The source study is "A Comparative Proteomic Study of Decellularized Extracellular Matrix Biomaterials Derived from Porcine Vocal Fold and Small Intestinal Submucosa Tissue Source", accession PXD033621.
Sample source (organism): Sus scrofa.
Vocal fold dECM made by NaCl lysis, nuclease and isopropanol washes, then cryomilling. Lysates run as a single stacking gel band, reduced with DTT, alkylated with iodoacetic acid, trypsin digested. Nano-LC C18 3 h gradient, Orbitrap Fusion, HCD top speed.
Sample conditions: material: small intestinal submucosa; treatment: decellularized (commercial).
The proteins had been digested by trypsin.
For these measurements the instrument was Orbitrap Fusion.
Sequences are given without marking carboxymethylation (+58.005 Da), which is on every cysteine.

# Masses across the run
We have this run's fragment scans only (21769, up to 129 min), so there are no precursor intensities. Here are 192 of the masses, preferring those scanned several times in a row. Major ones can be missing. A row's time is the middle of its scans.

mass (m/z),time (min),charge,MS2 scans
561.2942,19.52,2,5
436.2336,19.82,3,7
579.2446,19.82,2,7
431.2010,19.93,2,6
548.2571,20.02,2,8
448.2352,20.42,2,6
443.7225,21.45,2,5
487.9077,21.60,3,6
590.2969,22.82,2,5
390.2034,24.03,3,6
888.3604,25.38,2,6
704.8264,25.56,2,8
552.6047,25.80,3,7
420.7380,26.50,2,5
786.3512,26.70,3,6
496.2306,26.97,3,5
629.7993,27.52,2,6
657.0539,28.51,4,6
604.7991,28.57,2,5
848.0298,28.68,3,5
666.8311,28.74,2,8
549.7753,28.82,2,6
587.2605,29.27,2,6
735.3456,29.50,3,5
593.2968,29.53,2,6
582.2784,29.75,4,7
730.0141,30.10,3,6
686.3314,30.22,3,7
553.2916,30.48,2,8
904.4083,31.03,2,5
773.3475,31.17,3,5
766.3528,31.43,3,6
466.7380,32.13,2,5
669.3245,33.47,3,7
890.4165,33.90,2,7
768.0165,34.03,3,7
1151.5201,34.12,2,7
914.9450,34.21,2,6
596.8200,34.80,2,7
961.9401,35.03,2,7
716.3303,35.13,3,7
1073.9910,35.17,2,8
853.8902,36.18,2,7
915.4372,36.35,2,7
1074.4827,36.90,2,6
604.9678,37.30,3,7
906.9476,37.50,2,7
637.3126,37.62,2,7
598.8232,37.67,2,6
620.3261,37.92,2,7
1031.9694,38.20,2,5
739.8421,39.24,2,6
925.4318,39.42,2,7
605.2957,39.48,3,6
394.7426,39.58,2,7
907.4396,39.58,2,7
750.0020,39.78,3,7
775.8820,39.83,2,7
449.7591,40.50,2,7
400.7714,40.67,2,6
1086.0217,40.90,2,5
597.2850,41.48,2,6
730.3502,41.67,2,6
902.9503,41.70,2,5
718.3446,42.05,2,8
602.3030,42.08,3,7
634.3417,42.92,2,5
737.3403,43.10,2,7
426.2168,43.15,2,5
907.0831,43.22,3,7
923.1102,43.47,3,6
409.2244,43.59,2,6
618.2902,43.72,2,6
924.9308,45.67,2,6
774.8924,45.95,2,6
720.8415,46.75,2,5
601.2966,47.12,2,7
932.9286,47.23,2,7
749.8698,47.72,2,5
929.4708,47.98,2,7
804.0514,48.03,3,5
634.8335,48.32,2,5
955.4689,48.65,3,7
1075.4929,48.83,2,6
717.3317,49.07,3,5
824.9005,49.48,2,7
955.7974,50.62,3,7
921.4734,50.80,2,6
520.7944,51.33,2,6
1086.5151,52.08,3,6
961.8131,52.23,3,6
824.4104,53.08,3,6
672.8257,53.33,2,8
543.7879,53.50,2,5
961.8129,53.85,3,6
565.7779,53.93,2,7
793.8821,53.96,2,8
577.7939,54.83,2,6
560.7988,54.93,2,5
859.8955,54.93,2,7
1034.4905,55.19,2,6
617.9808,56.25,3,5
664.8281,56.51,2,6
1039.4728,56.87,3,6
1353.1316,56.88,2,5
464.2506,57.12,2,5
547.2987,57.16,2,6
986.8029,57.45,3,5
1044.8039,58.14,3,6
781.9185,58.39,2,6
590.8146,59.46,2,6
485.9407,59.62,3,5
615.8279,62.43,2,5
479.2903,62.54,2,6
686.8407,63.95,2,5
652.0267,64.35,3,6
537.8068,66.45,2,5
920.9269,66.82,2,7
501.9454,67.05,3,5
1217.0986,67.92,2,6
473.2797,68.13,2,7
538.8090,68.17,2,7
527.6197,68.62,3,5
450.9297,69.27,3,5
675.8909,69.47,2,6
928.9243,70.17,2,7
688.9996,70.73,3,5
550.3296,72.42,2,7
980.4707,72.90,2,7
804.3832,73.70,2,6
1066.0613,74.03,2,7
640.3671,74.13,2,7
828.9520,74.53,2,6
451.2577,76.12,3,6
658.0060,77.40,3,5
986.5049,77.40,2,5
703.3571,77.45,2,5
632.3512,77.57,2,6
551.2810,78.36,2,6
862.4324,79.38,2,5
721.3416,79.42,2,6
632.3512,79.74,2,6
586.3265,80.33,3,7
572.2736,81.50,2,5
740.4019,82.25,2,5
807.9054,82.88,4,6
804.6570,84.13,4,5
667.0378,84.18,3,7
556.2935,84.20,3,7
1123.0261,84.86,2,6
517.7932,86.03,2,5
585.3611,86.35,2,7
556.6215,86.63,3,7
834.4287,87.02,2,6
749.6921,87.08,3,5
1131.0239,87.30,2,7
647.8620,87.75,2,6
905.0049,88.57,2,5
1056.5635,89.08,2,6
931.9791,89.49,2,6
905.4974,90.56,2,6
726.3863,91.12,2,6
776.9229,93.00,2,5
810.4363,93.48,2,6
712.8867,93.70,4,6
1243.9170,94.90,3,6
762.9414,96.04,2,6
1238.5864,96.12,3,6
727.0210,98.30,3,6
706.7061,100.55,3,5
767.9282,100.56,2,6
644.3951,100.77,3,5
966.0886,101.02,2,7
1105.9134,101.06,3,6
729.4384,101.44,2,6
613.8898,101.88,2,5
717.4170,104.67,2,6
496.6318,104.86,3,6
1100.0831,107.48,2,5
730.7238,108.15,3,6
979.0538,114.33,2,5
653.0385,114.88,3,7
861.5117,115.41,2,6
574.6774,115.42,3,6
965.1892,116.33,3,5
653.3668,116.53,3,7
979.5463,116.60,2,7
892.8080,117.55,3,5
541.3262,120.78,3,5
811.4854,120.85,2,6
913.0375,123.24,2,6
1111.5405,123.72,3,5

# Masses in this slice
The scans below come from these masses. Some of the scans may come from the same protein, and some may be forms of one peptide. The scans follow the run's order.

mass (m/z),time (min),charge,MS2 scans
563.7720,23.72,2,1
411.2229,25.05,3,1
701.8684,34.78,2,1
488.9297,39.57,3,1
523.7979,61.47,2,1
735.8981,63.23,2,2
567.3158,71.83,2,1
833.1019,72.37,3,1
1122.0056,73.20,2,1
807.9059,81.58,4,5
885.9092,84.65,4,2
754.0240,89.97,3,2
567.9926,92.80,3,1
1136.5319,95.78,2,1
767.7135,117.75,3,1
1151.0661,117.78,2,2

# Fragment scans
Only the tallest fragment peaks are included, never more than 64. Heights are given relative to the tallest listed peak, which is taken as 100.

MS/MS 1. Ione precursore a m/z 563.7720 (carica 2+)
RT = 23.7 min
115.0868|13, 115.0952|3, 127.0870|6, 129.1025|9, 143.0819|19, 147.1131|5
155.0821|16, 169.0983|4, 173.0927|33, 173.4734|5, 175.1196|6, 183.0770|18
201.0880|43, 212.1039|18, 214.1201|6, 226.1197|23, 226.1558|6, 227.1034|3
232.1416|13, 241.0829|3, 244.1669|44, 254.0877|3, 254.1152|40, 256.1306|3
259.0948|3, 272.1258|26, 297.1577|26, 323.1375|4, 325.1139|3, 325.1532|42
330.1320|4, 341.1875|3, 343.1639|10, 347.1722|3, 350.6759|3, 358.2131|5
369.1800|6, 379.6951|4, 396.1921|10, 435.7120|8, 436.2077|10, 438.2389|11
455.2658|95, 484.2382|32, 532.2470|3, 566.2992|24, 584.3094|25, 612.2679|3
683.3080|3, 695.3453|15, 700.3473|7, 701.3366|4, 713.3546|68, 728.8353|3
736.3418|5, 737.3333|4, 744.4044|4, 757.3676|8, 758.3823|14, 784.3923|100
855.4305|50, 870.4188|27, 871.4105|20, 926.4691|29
Ion assignments: 147.1131 y1; 244.1669 y2; 358.2131 y3; 455.2658 y4; 584.3094 y5; 713.3546 y6; 784.3923 y7; 855.4305 y8; 926.4691 y9; 201.0880 b2; 272.1258 b3; 343.1639 b4; 129.1025 y1-H2O; 226.1558 y2-H2O; 341.1875 y3-NH3; 438.2389 y4-NH3; 566.2992 y5-H2O; 695.3453 y6-H2O; 183.0770 b2-H2O; 254.1152 b3-H2O; 325.1532 b4-H2O; 396.1921 b5-H2O; 173.0927 a2; 115.0868 int AA-CO; 143.0819 int AA; 212.1039 int PN; 214.1201 int AAA; 227.1034 int EP; 241.0829 int EE-H2O; 259.0948 int EE; 330.1320 int AEE
Likeliest peptide: EAAAAEEPNPK (prob. 0.99)
Protein: Nucleosome assembly protein 1 like 4 (NAP1L4, A0A5G2QGC0)

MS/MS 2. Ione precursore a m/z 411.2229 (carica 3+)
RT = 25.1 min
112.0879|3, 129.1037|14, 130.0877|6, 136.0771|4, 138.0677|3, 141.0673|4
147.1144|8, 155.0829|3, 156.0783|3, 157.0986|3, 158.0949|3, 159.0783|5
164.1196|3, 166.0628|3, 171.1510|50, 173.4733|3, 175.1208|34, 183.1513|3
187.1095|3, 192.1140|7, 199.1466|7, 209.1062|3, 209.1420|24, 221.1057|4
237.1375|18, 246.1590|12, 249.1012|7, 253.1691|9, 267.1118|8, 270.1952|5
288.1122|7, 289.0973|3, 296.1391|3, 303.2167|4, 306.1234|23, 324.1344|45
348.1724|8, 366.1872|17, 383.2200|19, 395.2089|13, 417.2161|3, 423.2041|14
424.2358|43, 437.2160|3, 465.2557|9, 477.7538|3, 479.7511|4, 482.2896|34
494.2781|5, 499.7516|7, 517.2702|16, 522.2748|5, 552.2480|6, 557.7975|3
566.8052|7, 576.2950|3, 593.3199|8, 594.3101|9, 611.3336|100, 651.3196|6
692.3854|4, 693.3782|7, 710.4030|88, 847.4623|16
Ion assignments: 175.1208 y1; 246.1590 y2; 383.2200 y3; 192.1140 y3²⁺; 482.2896 y4; 611.3336 y5; 710.4030 y6; 847.4623 y7; 424.2358 y7²⁺; 517.2702 y9²⁺; 566.8052 y10²⁺; 199.1466 b2; 522.2748 b5; 158.0949 y1-NH3; 593.3199 y5-H2O; 594.3101 y5-NH3; 693.3782 y6-NH3; 479.7511 y8-H2O²⁺; 557.7975 y10-H2O²⁺; 171.1510 a2; 494.2781 a5; 129.1037 int VG-CO; 157.0986 int VG; 209.1062 int HA; 209.1420 int HV-CO; 237.1375 int HV; 249.1012 int EH-H2O; 267.1118 int EH; 306.1234 int GEH-H2O; 324.1344 int GEH; 423.2041 int VGEH; 112.0879 imm(R-NH3)
Likeliest peptide: VVGEHVEVHAR (prob. 0.99)
Protein: Heat shock protein beta-6 (HSPB6, A0A4X1TIY7)

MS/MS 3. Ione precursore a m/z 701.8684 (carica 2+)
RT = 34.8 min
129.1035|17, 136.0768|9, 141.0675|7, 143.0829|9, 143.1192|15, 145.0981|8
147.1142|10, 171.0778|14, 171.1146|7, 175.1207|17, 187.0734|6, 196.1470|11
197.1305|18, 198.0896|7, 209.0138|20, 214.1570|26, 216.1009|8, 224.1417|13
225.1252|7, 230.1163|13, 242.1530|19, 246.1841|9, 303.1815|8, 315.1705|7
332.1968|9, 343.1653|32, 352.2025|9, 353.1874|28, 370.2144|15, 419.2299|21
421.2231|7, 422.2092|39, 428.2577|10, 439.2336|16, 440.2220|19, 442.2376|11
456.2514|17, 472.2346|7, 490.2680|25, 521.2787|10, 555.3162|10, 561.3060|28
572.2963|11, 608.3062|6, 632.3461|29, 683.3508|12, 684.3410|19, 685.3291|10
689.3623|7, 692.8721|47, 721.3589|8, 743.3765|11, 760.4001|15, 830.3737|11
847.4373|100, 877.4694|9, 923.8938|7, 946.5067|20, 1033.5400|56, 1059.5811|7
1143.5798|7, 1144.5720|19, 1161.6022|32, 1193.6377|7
Ion assignments: 147.1142 y1; 332.1968 y4; 419.2299 y5; 490.2680 y6; 561.3060 y7; 632.3461 y8; 760.4001 y9; 847.4373 y10; 946.5067 y11; 1033.5400 y12; 1161.6022 y13; 242.1530 b2; 370.2144 b3; 129.1035 y1-H2O; 315.1705 y4-NH3; 743.3765 y9-NH3; 1143.5798 y13-H2O; 1144.5720 y13-NH3; 572.2963 y13-H2O²⁺; 224.1417 b2-H2O; 225.1252 b2-NH3; 352.2025 b3-H2O; 353.1874 b3-NH3; 439.2336 b4-H2O; 440.2220 b4-NH3; 214.1570 a2; 692.8721 precursor-H2O²⁺; 143.0829 int AA; 198.0896 int QS-H2O; 216.1009 int QS; 230.1163 int AAS; 428.2577 int LQSV
Likeliest peptide: QLQSVSQAAASGGAK (prob. 0.99)
Protein: Cytoplasmic dynein 1 heavy chain 1 (A0A480ITF4)

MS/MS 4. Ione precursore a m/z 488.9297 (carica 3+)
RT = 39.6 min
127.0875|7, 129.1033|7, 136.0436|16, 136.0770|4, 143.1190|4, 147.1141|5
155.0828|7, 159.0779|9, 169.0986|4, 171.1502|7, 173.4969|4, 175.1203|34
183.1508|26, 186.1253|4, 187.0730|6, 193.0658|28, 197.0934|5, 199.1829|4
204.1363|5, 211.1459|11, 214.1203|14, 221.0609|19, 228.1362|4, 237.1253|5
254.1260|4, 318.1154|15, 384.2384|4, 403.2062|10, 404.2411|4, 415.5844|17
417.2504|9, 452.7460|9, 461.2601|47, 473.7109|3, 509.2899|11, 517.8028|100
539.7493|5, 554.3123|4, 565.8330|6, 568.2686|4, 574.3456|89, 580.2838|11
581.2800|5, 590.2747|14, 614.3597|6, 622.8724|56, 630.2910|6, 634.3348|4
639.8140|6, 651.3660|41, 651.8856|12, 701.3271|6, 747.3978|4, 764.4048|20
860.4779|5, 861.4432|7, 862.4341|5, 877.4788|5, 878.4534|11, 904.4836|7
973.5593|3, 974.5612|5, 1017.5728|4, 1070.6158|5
Ion assignments: 175.1203 y1; 417.2504 y3; 554.3123 y4; 651.3660 y5; 404.2411 y6²⁺; 461.2601 y7²⁺; 517.8028 y8²⁺; 574.3456 y9²⁺; 622.8724 y10²⁺; 415.5844 y10³⁺; 221.0609 b2; 318.1154 b3; 634.3348 y5-NH3; 904.4836 y7-NH3; 452.7460 y7-NH3²⁺; 1017.5728 y8-NH3; 509.2899 y8-NH3²⁺; 565.8330 y9-NH3²⁺; 614.3597 y10-NH3²⁺; 136.0436 a1; 193.0658 a2; 127.0875 int GP-CO; 155.0828 int GP; 183.1508 int PL-CO; 211.1459 int PL; 228.1362 int IN; 384.2384 int INR
Likeliest peptide: M[+31.9898]GPLINRPHLER (prob. 0.85)
Protein: 4-trimethylaminobutyraldehyde dehydrogenase (ALDH9A1, Q29228)

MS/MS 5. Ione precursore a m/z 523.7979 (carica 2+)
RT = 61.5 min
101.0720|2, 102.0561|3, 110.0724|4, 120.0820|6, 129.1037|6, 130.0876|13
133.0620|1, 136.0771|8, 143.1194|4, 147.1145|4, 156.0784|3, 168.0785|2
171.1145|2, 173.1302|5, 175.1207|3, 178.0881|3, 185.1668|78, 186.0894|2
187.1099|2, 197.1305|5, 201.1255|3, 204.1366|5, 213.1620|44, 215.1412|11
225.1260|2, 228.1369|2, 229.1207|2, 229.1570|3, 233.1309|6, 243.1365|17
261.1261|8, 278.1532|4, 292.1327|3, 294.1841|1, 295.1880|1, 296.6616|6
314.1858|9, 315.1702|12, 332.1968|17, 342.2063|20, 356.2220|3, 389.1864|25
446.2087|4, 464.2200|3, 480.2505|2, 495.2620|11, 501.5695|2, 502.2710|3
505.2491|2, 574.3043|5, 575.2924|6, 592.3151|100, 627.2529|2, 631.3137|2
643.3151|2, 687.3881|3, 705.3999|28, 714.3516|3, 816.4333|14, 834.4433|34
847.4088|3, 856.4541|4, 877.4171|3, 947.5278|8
Ion assignments: 147.1145 y1; 204.1366 y2; 332.1968 y3; 495.2620 y4; 592.3151 y5; 296.6616 y5²⁺; 705.3999 y6; 834.4433 y7; 947.5278 y8; 213.1620 b2; 342.2063 b3; 129.1037 y1-H2O; 130.0876 y1-NH3; 187.1099 y2-NH3; 314.1858 y3-H2O; 315.1702 y3-NH3; 575.2924 y5-NH3; 816.4333 y7-H2O; 185.1668 a2; 186.0894 int QG; 215.1412 int LE-CO; 225.1260 int LE-H2O; 233.1309 int PY-CO; 243.1365 int LE; 261.1261 int PY; 292.1327 int YQ; 356.2220 int LEL; 389.1864 int PYQ; 446.2087 int PYQG; 502.2710 int LPYQ; 101.0720 imm(Q); 102.0561 imm(E); 136.0771 imm(Y)
Likeliest peptide: VLELPYQGK (prob. 0.99)
Protein: Leukocyte elastase inhibitor (SERPINB1, P80229)

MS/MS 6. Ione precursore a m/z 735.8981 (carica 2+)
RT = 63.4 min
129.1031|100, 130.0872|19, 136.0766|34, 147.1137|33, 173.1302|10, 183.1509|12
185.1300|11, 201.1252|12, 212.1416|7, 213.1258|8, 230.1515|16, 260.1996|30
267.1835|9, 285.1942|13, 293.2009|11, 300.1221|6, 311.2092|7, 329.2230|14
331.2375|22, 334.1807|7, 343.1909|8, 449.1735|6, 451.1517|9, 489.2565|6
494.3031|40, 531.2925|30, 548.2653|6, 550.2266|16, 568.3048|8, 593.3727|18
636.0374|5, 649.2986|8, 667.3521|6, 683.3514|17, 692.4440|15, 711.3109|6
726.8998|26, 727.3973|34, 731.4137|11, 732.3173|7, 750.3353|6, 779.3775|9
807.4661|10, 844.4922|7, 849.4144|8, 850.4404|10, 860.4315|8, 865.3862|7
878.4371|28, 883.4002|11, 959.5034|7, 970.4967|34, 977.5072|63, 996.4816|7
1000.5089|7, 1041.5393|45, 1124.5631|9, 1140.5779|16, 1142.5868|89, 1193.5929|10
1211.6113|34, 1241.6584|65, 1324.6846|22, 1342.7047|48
Ion assignments: 147.1137 y1; 260.1996 y2; 331.2375 y3; 494.3031 y4; 593.3727 y5; 692.4440 y6; 807.4661 y7; 970.4967 y8; 1041.5393 y9; 1142.5868 y10; 1241.6584 y11; 1342.7047 y12; 230.1515 b2; 329.2230 b3; 878.4371 b8; 977.5072 b9; 489.2565 b9²⁺; 1140.5779 b10; 1211.6113 b11; 1324.6846 b12; 129.1031 y1-H2O; 130.0872 y1-NH3; 212.1416 b2-H2O; 213.1258 b2-NH3; 311.2092 b3-H2O; 860.4315 b8-H2O; 959.5034 b9-H2O; 1193.5929 b11-H2O; 850.4404 a8; 726.8998 precursor-H2O²⁺; 727.3973 precursor-NH3²⁺; 173.1302 int TV-CO; 185.1300 int AL; 201.1252 int TV; 334.1807 int VYA; 449.1735 int AM[+31.9898]DV; 451.1517 int TAM[+31.9898]D; 136.0766 imm(Y)
Likeliest peptide: KTVTAM[+31.9898]DVVYALK (prob. 0.90)
Protein: Histone H4 (P62802)

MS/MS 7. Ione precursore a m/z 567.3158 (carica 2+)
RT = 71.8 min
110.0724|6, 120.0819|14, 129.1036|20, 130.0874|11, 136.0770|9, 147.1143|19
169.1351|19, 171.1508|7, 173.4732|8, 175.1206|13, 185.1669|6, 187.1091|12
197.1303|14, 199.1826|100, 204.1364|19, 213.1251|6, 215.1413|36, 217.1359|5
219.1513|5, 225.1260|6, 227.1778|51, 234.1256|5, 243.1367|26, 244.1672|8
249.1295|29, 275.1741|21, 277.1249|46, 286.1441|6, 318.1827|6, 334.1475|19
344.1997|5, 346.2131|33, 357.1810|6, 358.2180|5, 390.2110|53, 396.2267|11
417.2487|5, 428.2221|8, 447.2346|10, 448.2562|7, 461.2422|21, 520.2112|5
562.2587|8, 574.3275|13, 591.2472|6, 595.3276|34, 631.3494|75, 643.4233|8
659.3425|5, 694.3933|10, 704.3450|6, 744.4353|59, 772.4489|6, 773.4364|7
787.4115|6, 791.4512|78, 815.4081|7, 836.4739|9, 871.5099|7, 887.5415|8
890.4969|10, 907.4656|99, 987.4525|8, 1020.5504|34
Ion assignments: 147.1143 y1; 204.1364 y2; 275.1741 y3; 346.2131 y4; 461.2422 y5; 574.3275 y6; 631.3494 y7; 744.4353 y8; 907.4656 y9; 1020.5504 y10; 227.1778 b2; 390.2110 b3; 129.1036 y1-H2O; 130.0874 y1-NH3; 187.1091 y2-NH3; 199.1826 a2; 249.1295 int LM[+31.9898]-CO; 277.1249 int LM[+31.9898]; 286.1441 int GLD; 334.1475 int M[+31.9898]LG; 357.1810 int GLDA; 447.2346 int LM[+31.9898]LG
Likeliest peptide: ILM[+31.9898]LGLDAAGK (prob. 0.90)
Protein: ADP-ribosylation factor 6 (ARF6, Q007T5)

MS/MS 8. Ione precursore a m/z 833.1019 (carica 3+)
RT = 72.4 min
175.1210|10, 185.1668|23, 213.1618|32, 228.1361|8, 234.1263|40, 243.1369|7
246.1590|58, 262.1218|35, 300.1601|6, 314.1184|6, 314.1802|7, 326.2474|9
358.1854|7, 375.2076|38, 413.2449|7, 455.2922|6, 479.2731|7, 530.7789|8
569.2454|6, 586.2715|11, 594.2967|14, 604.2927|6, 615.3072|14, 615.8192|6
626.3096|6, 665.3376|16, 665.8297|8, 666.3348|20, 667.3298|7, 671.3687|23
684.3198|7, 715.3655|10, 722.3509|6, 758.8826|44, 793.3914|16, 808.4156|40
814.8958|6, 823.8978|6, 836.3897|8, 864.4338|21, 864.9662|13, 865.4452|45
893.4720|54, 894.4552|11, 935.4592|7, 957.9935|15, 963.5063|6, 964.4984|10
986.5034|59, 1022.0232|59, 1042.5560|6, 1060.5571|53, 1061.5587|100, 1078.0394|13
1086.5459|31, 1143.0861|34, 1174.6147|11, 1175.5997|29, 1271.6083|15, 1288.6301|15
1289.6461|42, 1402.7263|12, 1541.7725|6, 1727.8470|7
Ion assignments: 175.1210 y1; 246.1590 y2; 671.3687 y6; 615.3072 y12²⁺; 665.8297 y13²⁺; 715.3655 y14²⁺; 758.8826 y15²⁺; 808.4156 y16²⁺; 864.9662 y17²⁺; 893.4720 y18²⁺; 957.9935 y19²⁺; 986.5034 y20²⁺; 1022.0232 y21²⁺; 1086.5459 y22²⁺; 1143.0861 y23²⁺; 213.1618 b2; 326.2474 b3; 455.2922 b4; 1078.0394 y22-NH3²⁺; 1060.5571 b22-NH3²⁺; 185.1668 a2; 243.1369 int LE; 300.1601 int EGL
Likeliest peptide: VLLEAGEGLVSVTPTTGSDGRPDAR (prob. 0.99)
Protein: Dipeptidyl peptidase 3 (DPP3, A0A8D1Y2W8)

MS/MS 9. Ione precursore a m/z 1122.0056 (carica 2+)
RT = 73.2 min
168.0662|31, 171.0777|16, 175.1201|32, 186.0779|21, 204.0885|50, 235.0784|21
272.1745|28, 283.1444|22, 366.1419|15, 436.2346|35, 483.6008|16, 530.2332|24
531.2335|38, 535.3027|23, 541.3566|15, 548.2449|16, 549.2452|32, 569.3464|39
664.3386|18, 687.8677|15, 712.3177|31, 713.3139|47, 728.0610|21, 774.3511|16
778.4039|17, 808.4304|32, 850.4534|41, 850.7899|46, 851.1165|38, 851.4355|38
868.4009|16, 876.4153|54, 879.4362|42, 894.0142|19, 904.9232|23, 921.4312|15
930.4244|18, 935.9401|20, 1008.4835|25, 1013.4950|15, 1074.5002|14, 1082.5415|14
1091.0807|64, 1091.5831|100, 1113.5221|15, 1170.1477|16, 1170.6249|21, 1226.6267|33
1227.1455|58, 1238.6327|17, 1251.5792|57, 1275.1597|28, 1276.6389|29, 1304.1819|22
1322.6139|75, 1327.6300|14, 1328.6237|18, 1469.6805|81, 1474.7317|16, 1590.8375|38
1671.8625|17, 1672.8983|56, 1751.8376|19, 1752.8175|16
Ion assignments: 175.1201 y1; 436.2346 y3; 535.3027 y4; 664.3386 y5; 778.4039 y6; 879.4362 y7; 1008.4835 y8; 1251.5792 y10; 1322.6139 y11; 1469.6805 y12; 1751.8376 y15; 876.4153 y15²⁺; 904.9232 y16²⁺; 235.0784 b2; 774.3511 b8; 921.4312 b9; 1113.5221 precursor-NH3²⁺; 283.1444 int PGQ
Likeliest peptide: AM[+31.9898]LSGPGQFAENETNEVNFR (prob. 0.85)
Protein: Elongin-C (A0A8D0TNC6)

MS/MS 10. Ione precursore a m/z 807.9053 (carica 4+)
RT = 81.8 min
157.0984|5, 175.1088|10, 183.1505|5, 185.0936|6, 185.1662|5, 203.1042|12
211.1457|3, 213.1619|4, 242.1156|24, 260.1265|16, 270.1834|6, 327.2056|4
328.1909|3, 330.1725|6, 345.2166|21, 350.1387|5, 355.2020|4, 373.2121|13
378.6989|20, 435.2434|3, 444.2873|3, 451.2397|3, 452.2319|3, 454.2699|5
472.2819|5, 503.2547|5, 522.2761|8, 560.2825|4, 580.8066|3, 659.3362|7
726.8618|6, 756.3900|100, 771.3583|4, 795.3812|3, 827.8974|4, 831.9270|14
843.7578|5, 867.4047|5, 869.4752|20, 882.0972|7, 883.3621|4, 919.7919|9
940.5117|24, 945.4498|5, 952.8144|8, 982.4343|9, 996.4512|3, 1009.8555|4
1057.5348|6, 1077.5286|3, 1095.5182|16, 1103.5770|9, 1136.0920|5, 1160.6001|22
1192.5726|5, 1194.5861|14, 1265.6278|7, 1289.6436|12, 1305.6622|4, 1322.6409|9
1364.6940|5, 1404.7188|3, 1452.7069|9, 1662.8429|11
Ion assignments: 451.2397 y3; 522.2761 y4; 659.3362 y5; 330.1725 y5²⁺; 756.3900 y6; 378.6989 y6²⁺; 869.4752 y7; 435.2434 y7²⁺; 940.5117 y8; 1103.5770 y9; 1160.6001 y10; 580.8066 y10²⁺; 1289.6436 y11; 1452.7069 y12; 726.8618 y12²⁺; 1662.8429 y14; 831.9270 y14²⁺; 1057.5348 y18²⁺; 843.7578 y23³⁺; 1322.6409 y24²⁺; 882.0972 y24³⁺; 919.7919 y25³⁺; 952.8144 y26³⁺; 203.1042 b2; 260.1265 b3; 373.2121 b4; 472.2819 b5; 185.0936 b2-H2O; 242.1156 b3-H2O; 355.2020 b4-H2O; 454.2699 b5-H2O; 175.1088 a2; 345.2166 a4; 444.2873 a5; 157.0984 int GV; 183.1505 int PI-CO; 185.1662 int IV-CO; 211.1457 int PI; 213.1619 int IV; 270.1834 int GIV; 328.1909 int VLD; 350.1387 int YEG; 452.2319 int VTHN; 503.2547 int PIYE
Likeliest peptide: TTGIVLDSGDGVTHNVPIYEGYALPHAIM[+31.9898]R (prob. 0.85)
Protein: Actin, alpha skeletal muscle (ACTA1, P68137)

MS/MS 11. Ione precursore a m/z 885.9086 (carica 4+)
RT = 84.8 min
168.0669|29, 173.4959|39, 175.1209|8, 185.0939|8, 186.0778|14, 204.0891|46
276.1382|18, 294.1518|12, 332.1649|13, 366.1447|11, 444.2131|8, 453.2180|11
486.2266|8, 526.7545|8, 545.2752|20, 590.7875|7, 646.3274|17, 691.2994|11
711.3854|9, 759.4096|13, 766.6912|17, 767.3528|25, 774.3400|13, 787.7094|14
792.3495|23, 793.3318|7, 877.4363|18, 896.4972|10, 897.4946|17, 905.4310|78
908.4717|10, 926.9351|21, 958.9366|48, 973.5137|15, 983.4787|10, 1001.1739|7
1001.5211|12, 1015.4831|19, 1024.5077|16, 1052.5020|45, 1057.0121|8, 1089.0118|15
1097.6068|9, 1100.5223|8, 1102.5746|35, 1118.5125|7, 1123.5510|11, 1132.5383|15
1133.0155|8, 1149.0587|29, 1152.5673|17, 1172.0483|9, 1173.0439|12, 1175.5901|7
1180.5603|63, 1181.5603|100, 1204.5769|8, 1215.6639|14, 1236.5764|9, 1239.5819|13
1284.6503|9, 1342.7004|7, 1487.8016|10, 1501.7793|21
Ion assignments: 294.1518 y2; 1239.5819 y10; 958.9366 y17²⁺; 1015.4831 y18²⁺; 1089.0118 y19²⁺; 1132.5383 y20²⁺; 787.7094 y21³⁺; 691.2994 b5; 792.3495 b6; 905.4310 b7; 453.2180 b7²⁺; 1052.5020 b8; 526.7545 b8²⁺; 1180.5603 b9; 590.7875 b9²⁺; 1175.5901 y10-CH4SO; 926.9351 y17-CH4SO²⁺; 983.4787 y18-CH4SO²⁺; 1057.0121 y19-CH4SO²⁺; 1172.0483 y21-H2O²⁺; 1236.5764 y22-NH3²⁺; 774.3400 b6-H2O; 444.2131 b7-H2O²⁺; 877.4363 a7; 1024.5077 a8; 1152.5673 a9; 332.1649 int PSF
Likeliest peptide: FRCPETLFQPSFIGM[+31.9898]ESAGIHETTYNSIM[+15.9949]K (prob. 0.35)
Protein: Actin, alpha skeletal muscle (ACTA1, P68137), if the peptide is right

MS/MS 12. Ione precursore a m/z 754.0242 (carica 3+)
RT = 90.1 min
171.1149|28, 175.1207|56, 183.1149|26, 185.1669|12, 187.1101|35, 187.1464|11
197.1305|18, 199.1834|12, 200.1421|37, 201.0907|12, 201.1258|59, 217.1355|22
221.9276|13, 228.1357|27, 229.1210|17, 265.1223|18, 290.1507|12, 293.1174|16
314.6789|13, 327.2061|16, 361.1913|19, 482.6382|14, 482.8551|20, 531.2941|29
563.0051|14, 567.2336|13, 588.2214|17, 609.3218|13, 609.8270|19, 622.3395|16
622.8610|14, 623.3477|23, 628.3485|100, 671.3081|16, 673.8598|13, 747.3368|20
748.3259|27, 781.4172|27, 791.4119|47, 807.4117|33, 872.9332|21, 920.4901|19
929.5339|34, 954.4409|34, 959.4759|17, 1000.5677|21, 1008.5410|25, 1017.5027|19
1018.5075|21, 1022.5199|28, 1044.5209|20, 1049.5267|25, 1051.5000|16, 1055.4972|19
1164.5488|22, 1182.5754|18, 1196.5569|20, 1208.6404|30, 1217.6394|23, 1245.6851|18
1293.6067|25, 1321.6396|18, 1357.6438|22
Ion assignments: no assignments
Likeliest peptide: unassigned

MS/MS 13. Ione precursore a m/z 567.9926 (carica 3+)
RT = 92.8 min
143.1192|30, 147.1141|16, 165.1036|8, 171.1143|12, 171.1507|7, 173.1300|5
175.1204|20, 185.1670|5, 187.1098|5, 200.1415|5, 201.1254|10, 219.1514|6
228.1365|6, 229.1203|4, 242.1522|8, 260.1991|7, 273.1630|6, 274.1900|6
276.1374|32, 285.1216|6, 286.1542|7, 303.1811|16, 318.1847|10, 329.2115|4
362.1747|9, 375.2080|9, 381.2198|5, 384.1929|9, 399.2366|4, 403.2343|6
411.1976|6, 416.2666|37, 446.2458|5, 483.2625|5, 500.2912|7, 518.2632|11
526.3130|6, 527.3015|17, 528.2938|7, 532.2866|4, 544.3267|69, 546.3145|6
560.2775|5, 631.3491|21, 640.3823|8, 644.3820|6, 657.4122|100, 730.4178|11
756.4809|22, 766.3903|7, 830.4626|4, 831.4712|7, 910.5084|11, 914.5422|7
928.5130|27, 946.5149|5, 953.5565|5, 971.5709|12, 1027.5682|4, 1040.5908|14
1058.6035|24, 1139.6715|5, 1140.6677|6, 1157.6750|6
Ion assignments: 175.1204 y1; 303.1811 y2; 416.2666 y3; 544.3267 y4; 657.4122 y5; 329.2115 y5²⁺; 756.4809 y6; 914.5422 y8; 971.5709 y9; 1058.6035 y10; 1157.6750 y11; 171.1143 b2; 318.1847 b3; 446.2458 b4; 644.3820 b6; 946.5149 b10; 286.1542 y2-NH3; 399.2366 y3-NH3; 526.3130 y4-H2O; 640.3823 y5-NH3; 953.5565 y9-H2O; 1040.5908 y10-H2O; 1139.6715 y11-H2O; 527.3015 b5-H2O; 528.2938 b5-NH3; 1027.5682 b11-H2O; 1140.6677 b12-H2O; 143.1192 a2; 173.1300 int TV-CO; 187.1098 int VS; 200.1415 int QV-CO; 201.1254 int TV; 228.1365 int QV; 242.1522 int LQ; 276.1374 int FQ; 375.2080 int FQV
Likeliest peptide: GLFQVVSGGTVLQLQR (prob. 0.99)
Protein: Complement C1q subcomponent subunit A (C1QA, Q69DL0)
Likely also present: AVFVDLEPTVIDEVR (3+), giving 274.1900 y2; 403.2343 y3; 518.2632 y4; 631.3491 y5; 730.4178 y6; 831.4712 y7

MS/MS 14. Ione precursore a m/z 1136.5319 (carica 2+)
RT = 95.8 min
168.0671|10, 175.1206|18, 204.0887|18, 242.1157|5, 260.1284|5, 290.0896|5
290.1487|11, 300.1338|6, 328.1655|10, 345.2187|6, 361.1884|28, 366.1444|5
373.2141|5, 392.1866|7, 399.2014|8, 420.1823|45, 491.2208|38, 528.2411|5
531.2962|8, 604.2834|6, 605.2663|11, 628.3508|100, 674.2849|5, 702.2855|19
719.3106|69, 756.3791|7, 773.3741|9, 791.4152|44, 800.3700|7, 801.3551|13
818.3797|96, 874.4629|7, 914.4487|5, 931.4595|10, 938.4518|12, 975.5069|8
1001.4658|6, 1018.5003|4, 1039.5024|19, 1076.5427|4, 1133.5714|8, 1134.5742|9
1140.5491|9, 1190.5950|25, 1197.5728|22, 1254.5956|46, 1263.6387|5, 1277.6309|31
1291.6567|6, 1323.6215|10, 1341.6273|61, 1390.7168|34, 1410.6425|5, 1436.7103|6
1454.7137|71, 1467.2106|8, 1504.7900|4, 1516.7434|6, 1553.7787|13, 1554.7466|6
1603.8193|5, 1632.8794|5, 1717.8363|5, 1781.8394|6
Ion assignments: 175.1206 y1; 290.1487 y2; 361.1884 y3; 531.2962 y5; 628.3508 y6; 791.4152 y7; 938.4518 y8; 1039.5024 y9; 1140.5491 y10; 1197.5728 y11; 1254.5956 y12; 1341.6273 y13; 1454.7137 y14; 1553.7787 y15; 420.1823 b3; 491.2208 b4; 605.2663 b5; 719.3106 b6; 818.3797 b7; 931.4595 b8; 1018.5003 b9; 975.5069 y9-CH4SO; 1133.5714 y11-CH4SO; 1190.5950 y12-CH4SO; 1277.6309 y13-CH4SO; 1323.6215 y13-H2O; 1390.7168 y14-CH4SO; 1436.7103 y14-H2O; 1603.8193 y16-CH4SO; 702.2855 b6-NH3; 800.3700 b7-H2O; 801.3551 b7-NH3; 1001.4658 b9-NH3; 392.1866 a3; 242.1157 int GTT-H2O; 260.1284 int GTT; 300.1338 int ANN; 328.1655 int NNV; 399.2014 int ANNV; 1134.5742 y11-CH4SO+i
Likeliest peptide: [+27.9949]-DLYANNVLSGGTTM[+15.9949]YPGIADR (prob. 0.75)
Protein: a variant or close relative of Actin, alpha skeletal muscle (ACTA1, P68137), if the peptide is right

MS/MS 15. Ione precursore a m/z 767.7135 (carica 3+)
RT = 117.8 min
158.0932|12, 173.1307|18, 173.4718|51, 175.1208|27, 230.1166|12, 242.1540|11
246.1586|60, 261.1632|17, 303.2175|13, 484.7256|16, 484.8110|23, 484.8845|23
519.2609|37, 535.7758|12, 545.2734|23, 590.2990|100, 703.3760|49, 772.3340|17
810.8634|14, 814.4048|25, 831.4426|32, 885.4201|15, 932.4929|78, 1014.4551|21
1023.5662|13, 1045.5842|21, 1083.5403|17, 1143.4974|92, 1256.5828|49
Ion assignments: 175.1208 y1; 246.1586 y2; 519.2609 y5; 590.2990 y6; 703.3760 y7; 831.4426 y8; 932.4929 y9; 1045.5842 y10; 772.3340 b7; 885.4201 b8; 1014.4551 b9; 1143.4974 b10; 1256.5828 b11; 158.0932 y1-NH3; 814.4048 y8-NH3; 230.1166 int TQ; 242.1540 int QL
Likeliest peptide: FPEDGPELEEILTQLASADAR (prob. 0.98)
Protein: Dipeptidyl peptidase 3 (DPP3, A0A8D1Y2W8)

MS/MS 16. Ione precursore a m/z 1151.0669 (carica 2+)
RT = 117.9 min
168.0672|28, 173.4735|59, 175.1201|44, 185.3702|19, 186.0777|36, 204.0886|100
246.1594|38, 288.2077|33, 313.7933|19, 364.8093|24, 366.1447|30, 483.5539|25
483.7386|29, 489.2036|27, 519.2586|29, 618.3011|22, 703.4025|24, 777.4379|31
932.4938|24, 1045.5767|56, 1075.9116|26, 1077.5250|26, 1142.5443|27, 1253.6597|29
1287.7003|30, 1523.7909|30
Same neutral mass as scan 15, at another charge and at about the same time. The peaks in common include that scan's y1, y2, y5, y9 and y10.
Ion assignments: 175.1201 y1; 246.1594 y2; 519.2586 y5; 932.4938 y9; 1045.5767 y10; 1287.7003 y12; 489.2036 b4
Likeliest peptide: FPEDGPELEEILTQLASADAR (prob. 0.90)
Protein: Dipeptidyl peptidase 3 (DPP3, A0A8D1Y2W8)

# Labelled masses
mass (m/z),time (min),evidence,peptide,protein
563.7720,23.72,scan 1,EAAAAEEPNPK,NAP1L4
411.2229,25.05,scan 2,VVGEHVEVHAR,HSPB6
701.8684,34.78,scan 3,QLQSVSQAAASGGAK,Cytoplasmic dynein 1 heavy chain 1 (A0A480ITF4)
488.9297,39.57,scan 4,M[+31.9898]GPLINRPHLER,ALDH9A1
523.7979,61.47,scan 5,VLELPYQGK,SERPINB1
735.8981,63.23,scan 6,KTVTAM[+31.9898]DVVYALK,Histone H4 (P62802)
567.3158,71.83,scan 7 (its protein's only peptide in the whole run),ILM[+31.9898]LGLDAAGK,ARF6 (rests on one peptide)
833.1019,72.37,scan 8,VLLEAGEGLVSVTPTTGSDGRPDAR,DPP3
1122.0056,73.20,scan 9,AM[+31.9898]LSGPGQFAENETNEVNFR,Elongin-C (A0A8D0TNC6)
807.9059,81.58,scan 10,TTGIVLDSGDGVTHNVPIYEGYALPHAIM[+31.9898]R,ACTA1
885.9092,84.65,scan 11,FRCPETLFQPSFIGM[+31.9898]ESAGIHETTYNSIM[+15.9949]K (only a guess),"ACTA1, if the peptide is right"
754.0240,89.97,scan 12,unlabelled,-
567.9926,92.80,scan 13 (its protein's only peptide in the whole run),GLFQVVSGGTVLQLQR,C1QA (rests on one peptide)
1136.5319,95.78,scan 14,[+27.9949]-DLYANNVLSGGTTM[+15.9949]YPGIADR (uncertain),"a variant or close relative of ACTA1, if the peptide is right"
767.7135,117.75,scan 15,FPEDGPELEEILTQLASADAR,DPP3
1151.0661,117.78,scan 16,FPEDGPELEEILTQLASADAR,DPP3

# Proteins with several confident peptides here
- Scans 8, 15 and 16: 2 peptides of Dipeptidyl peptidase 3 (DPP3, A0A8D1Y2W8). These scans cover residues 598-622 and 724-744 of its 757 residues.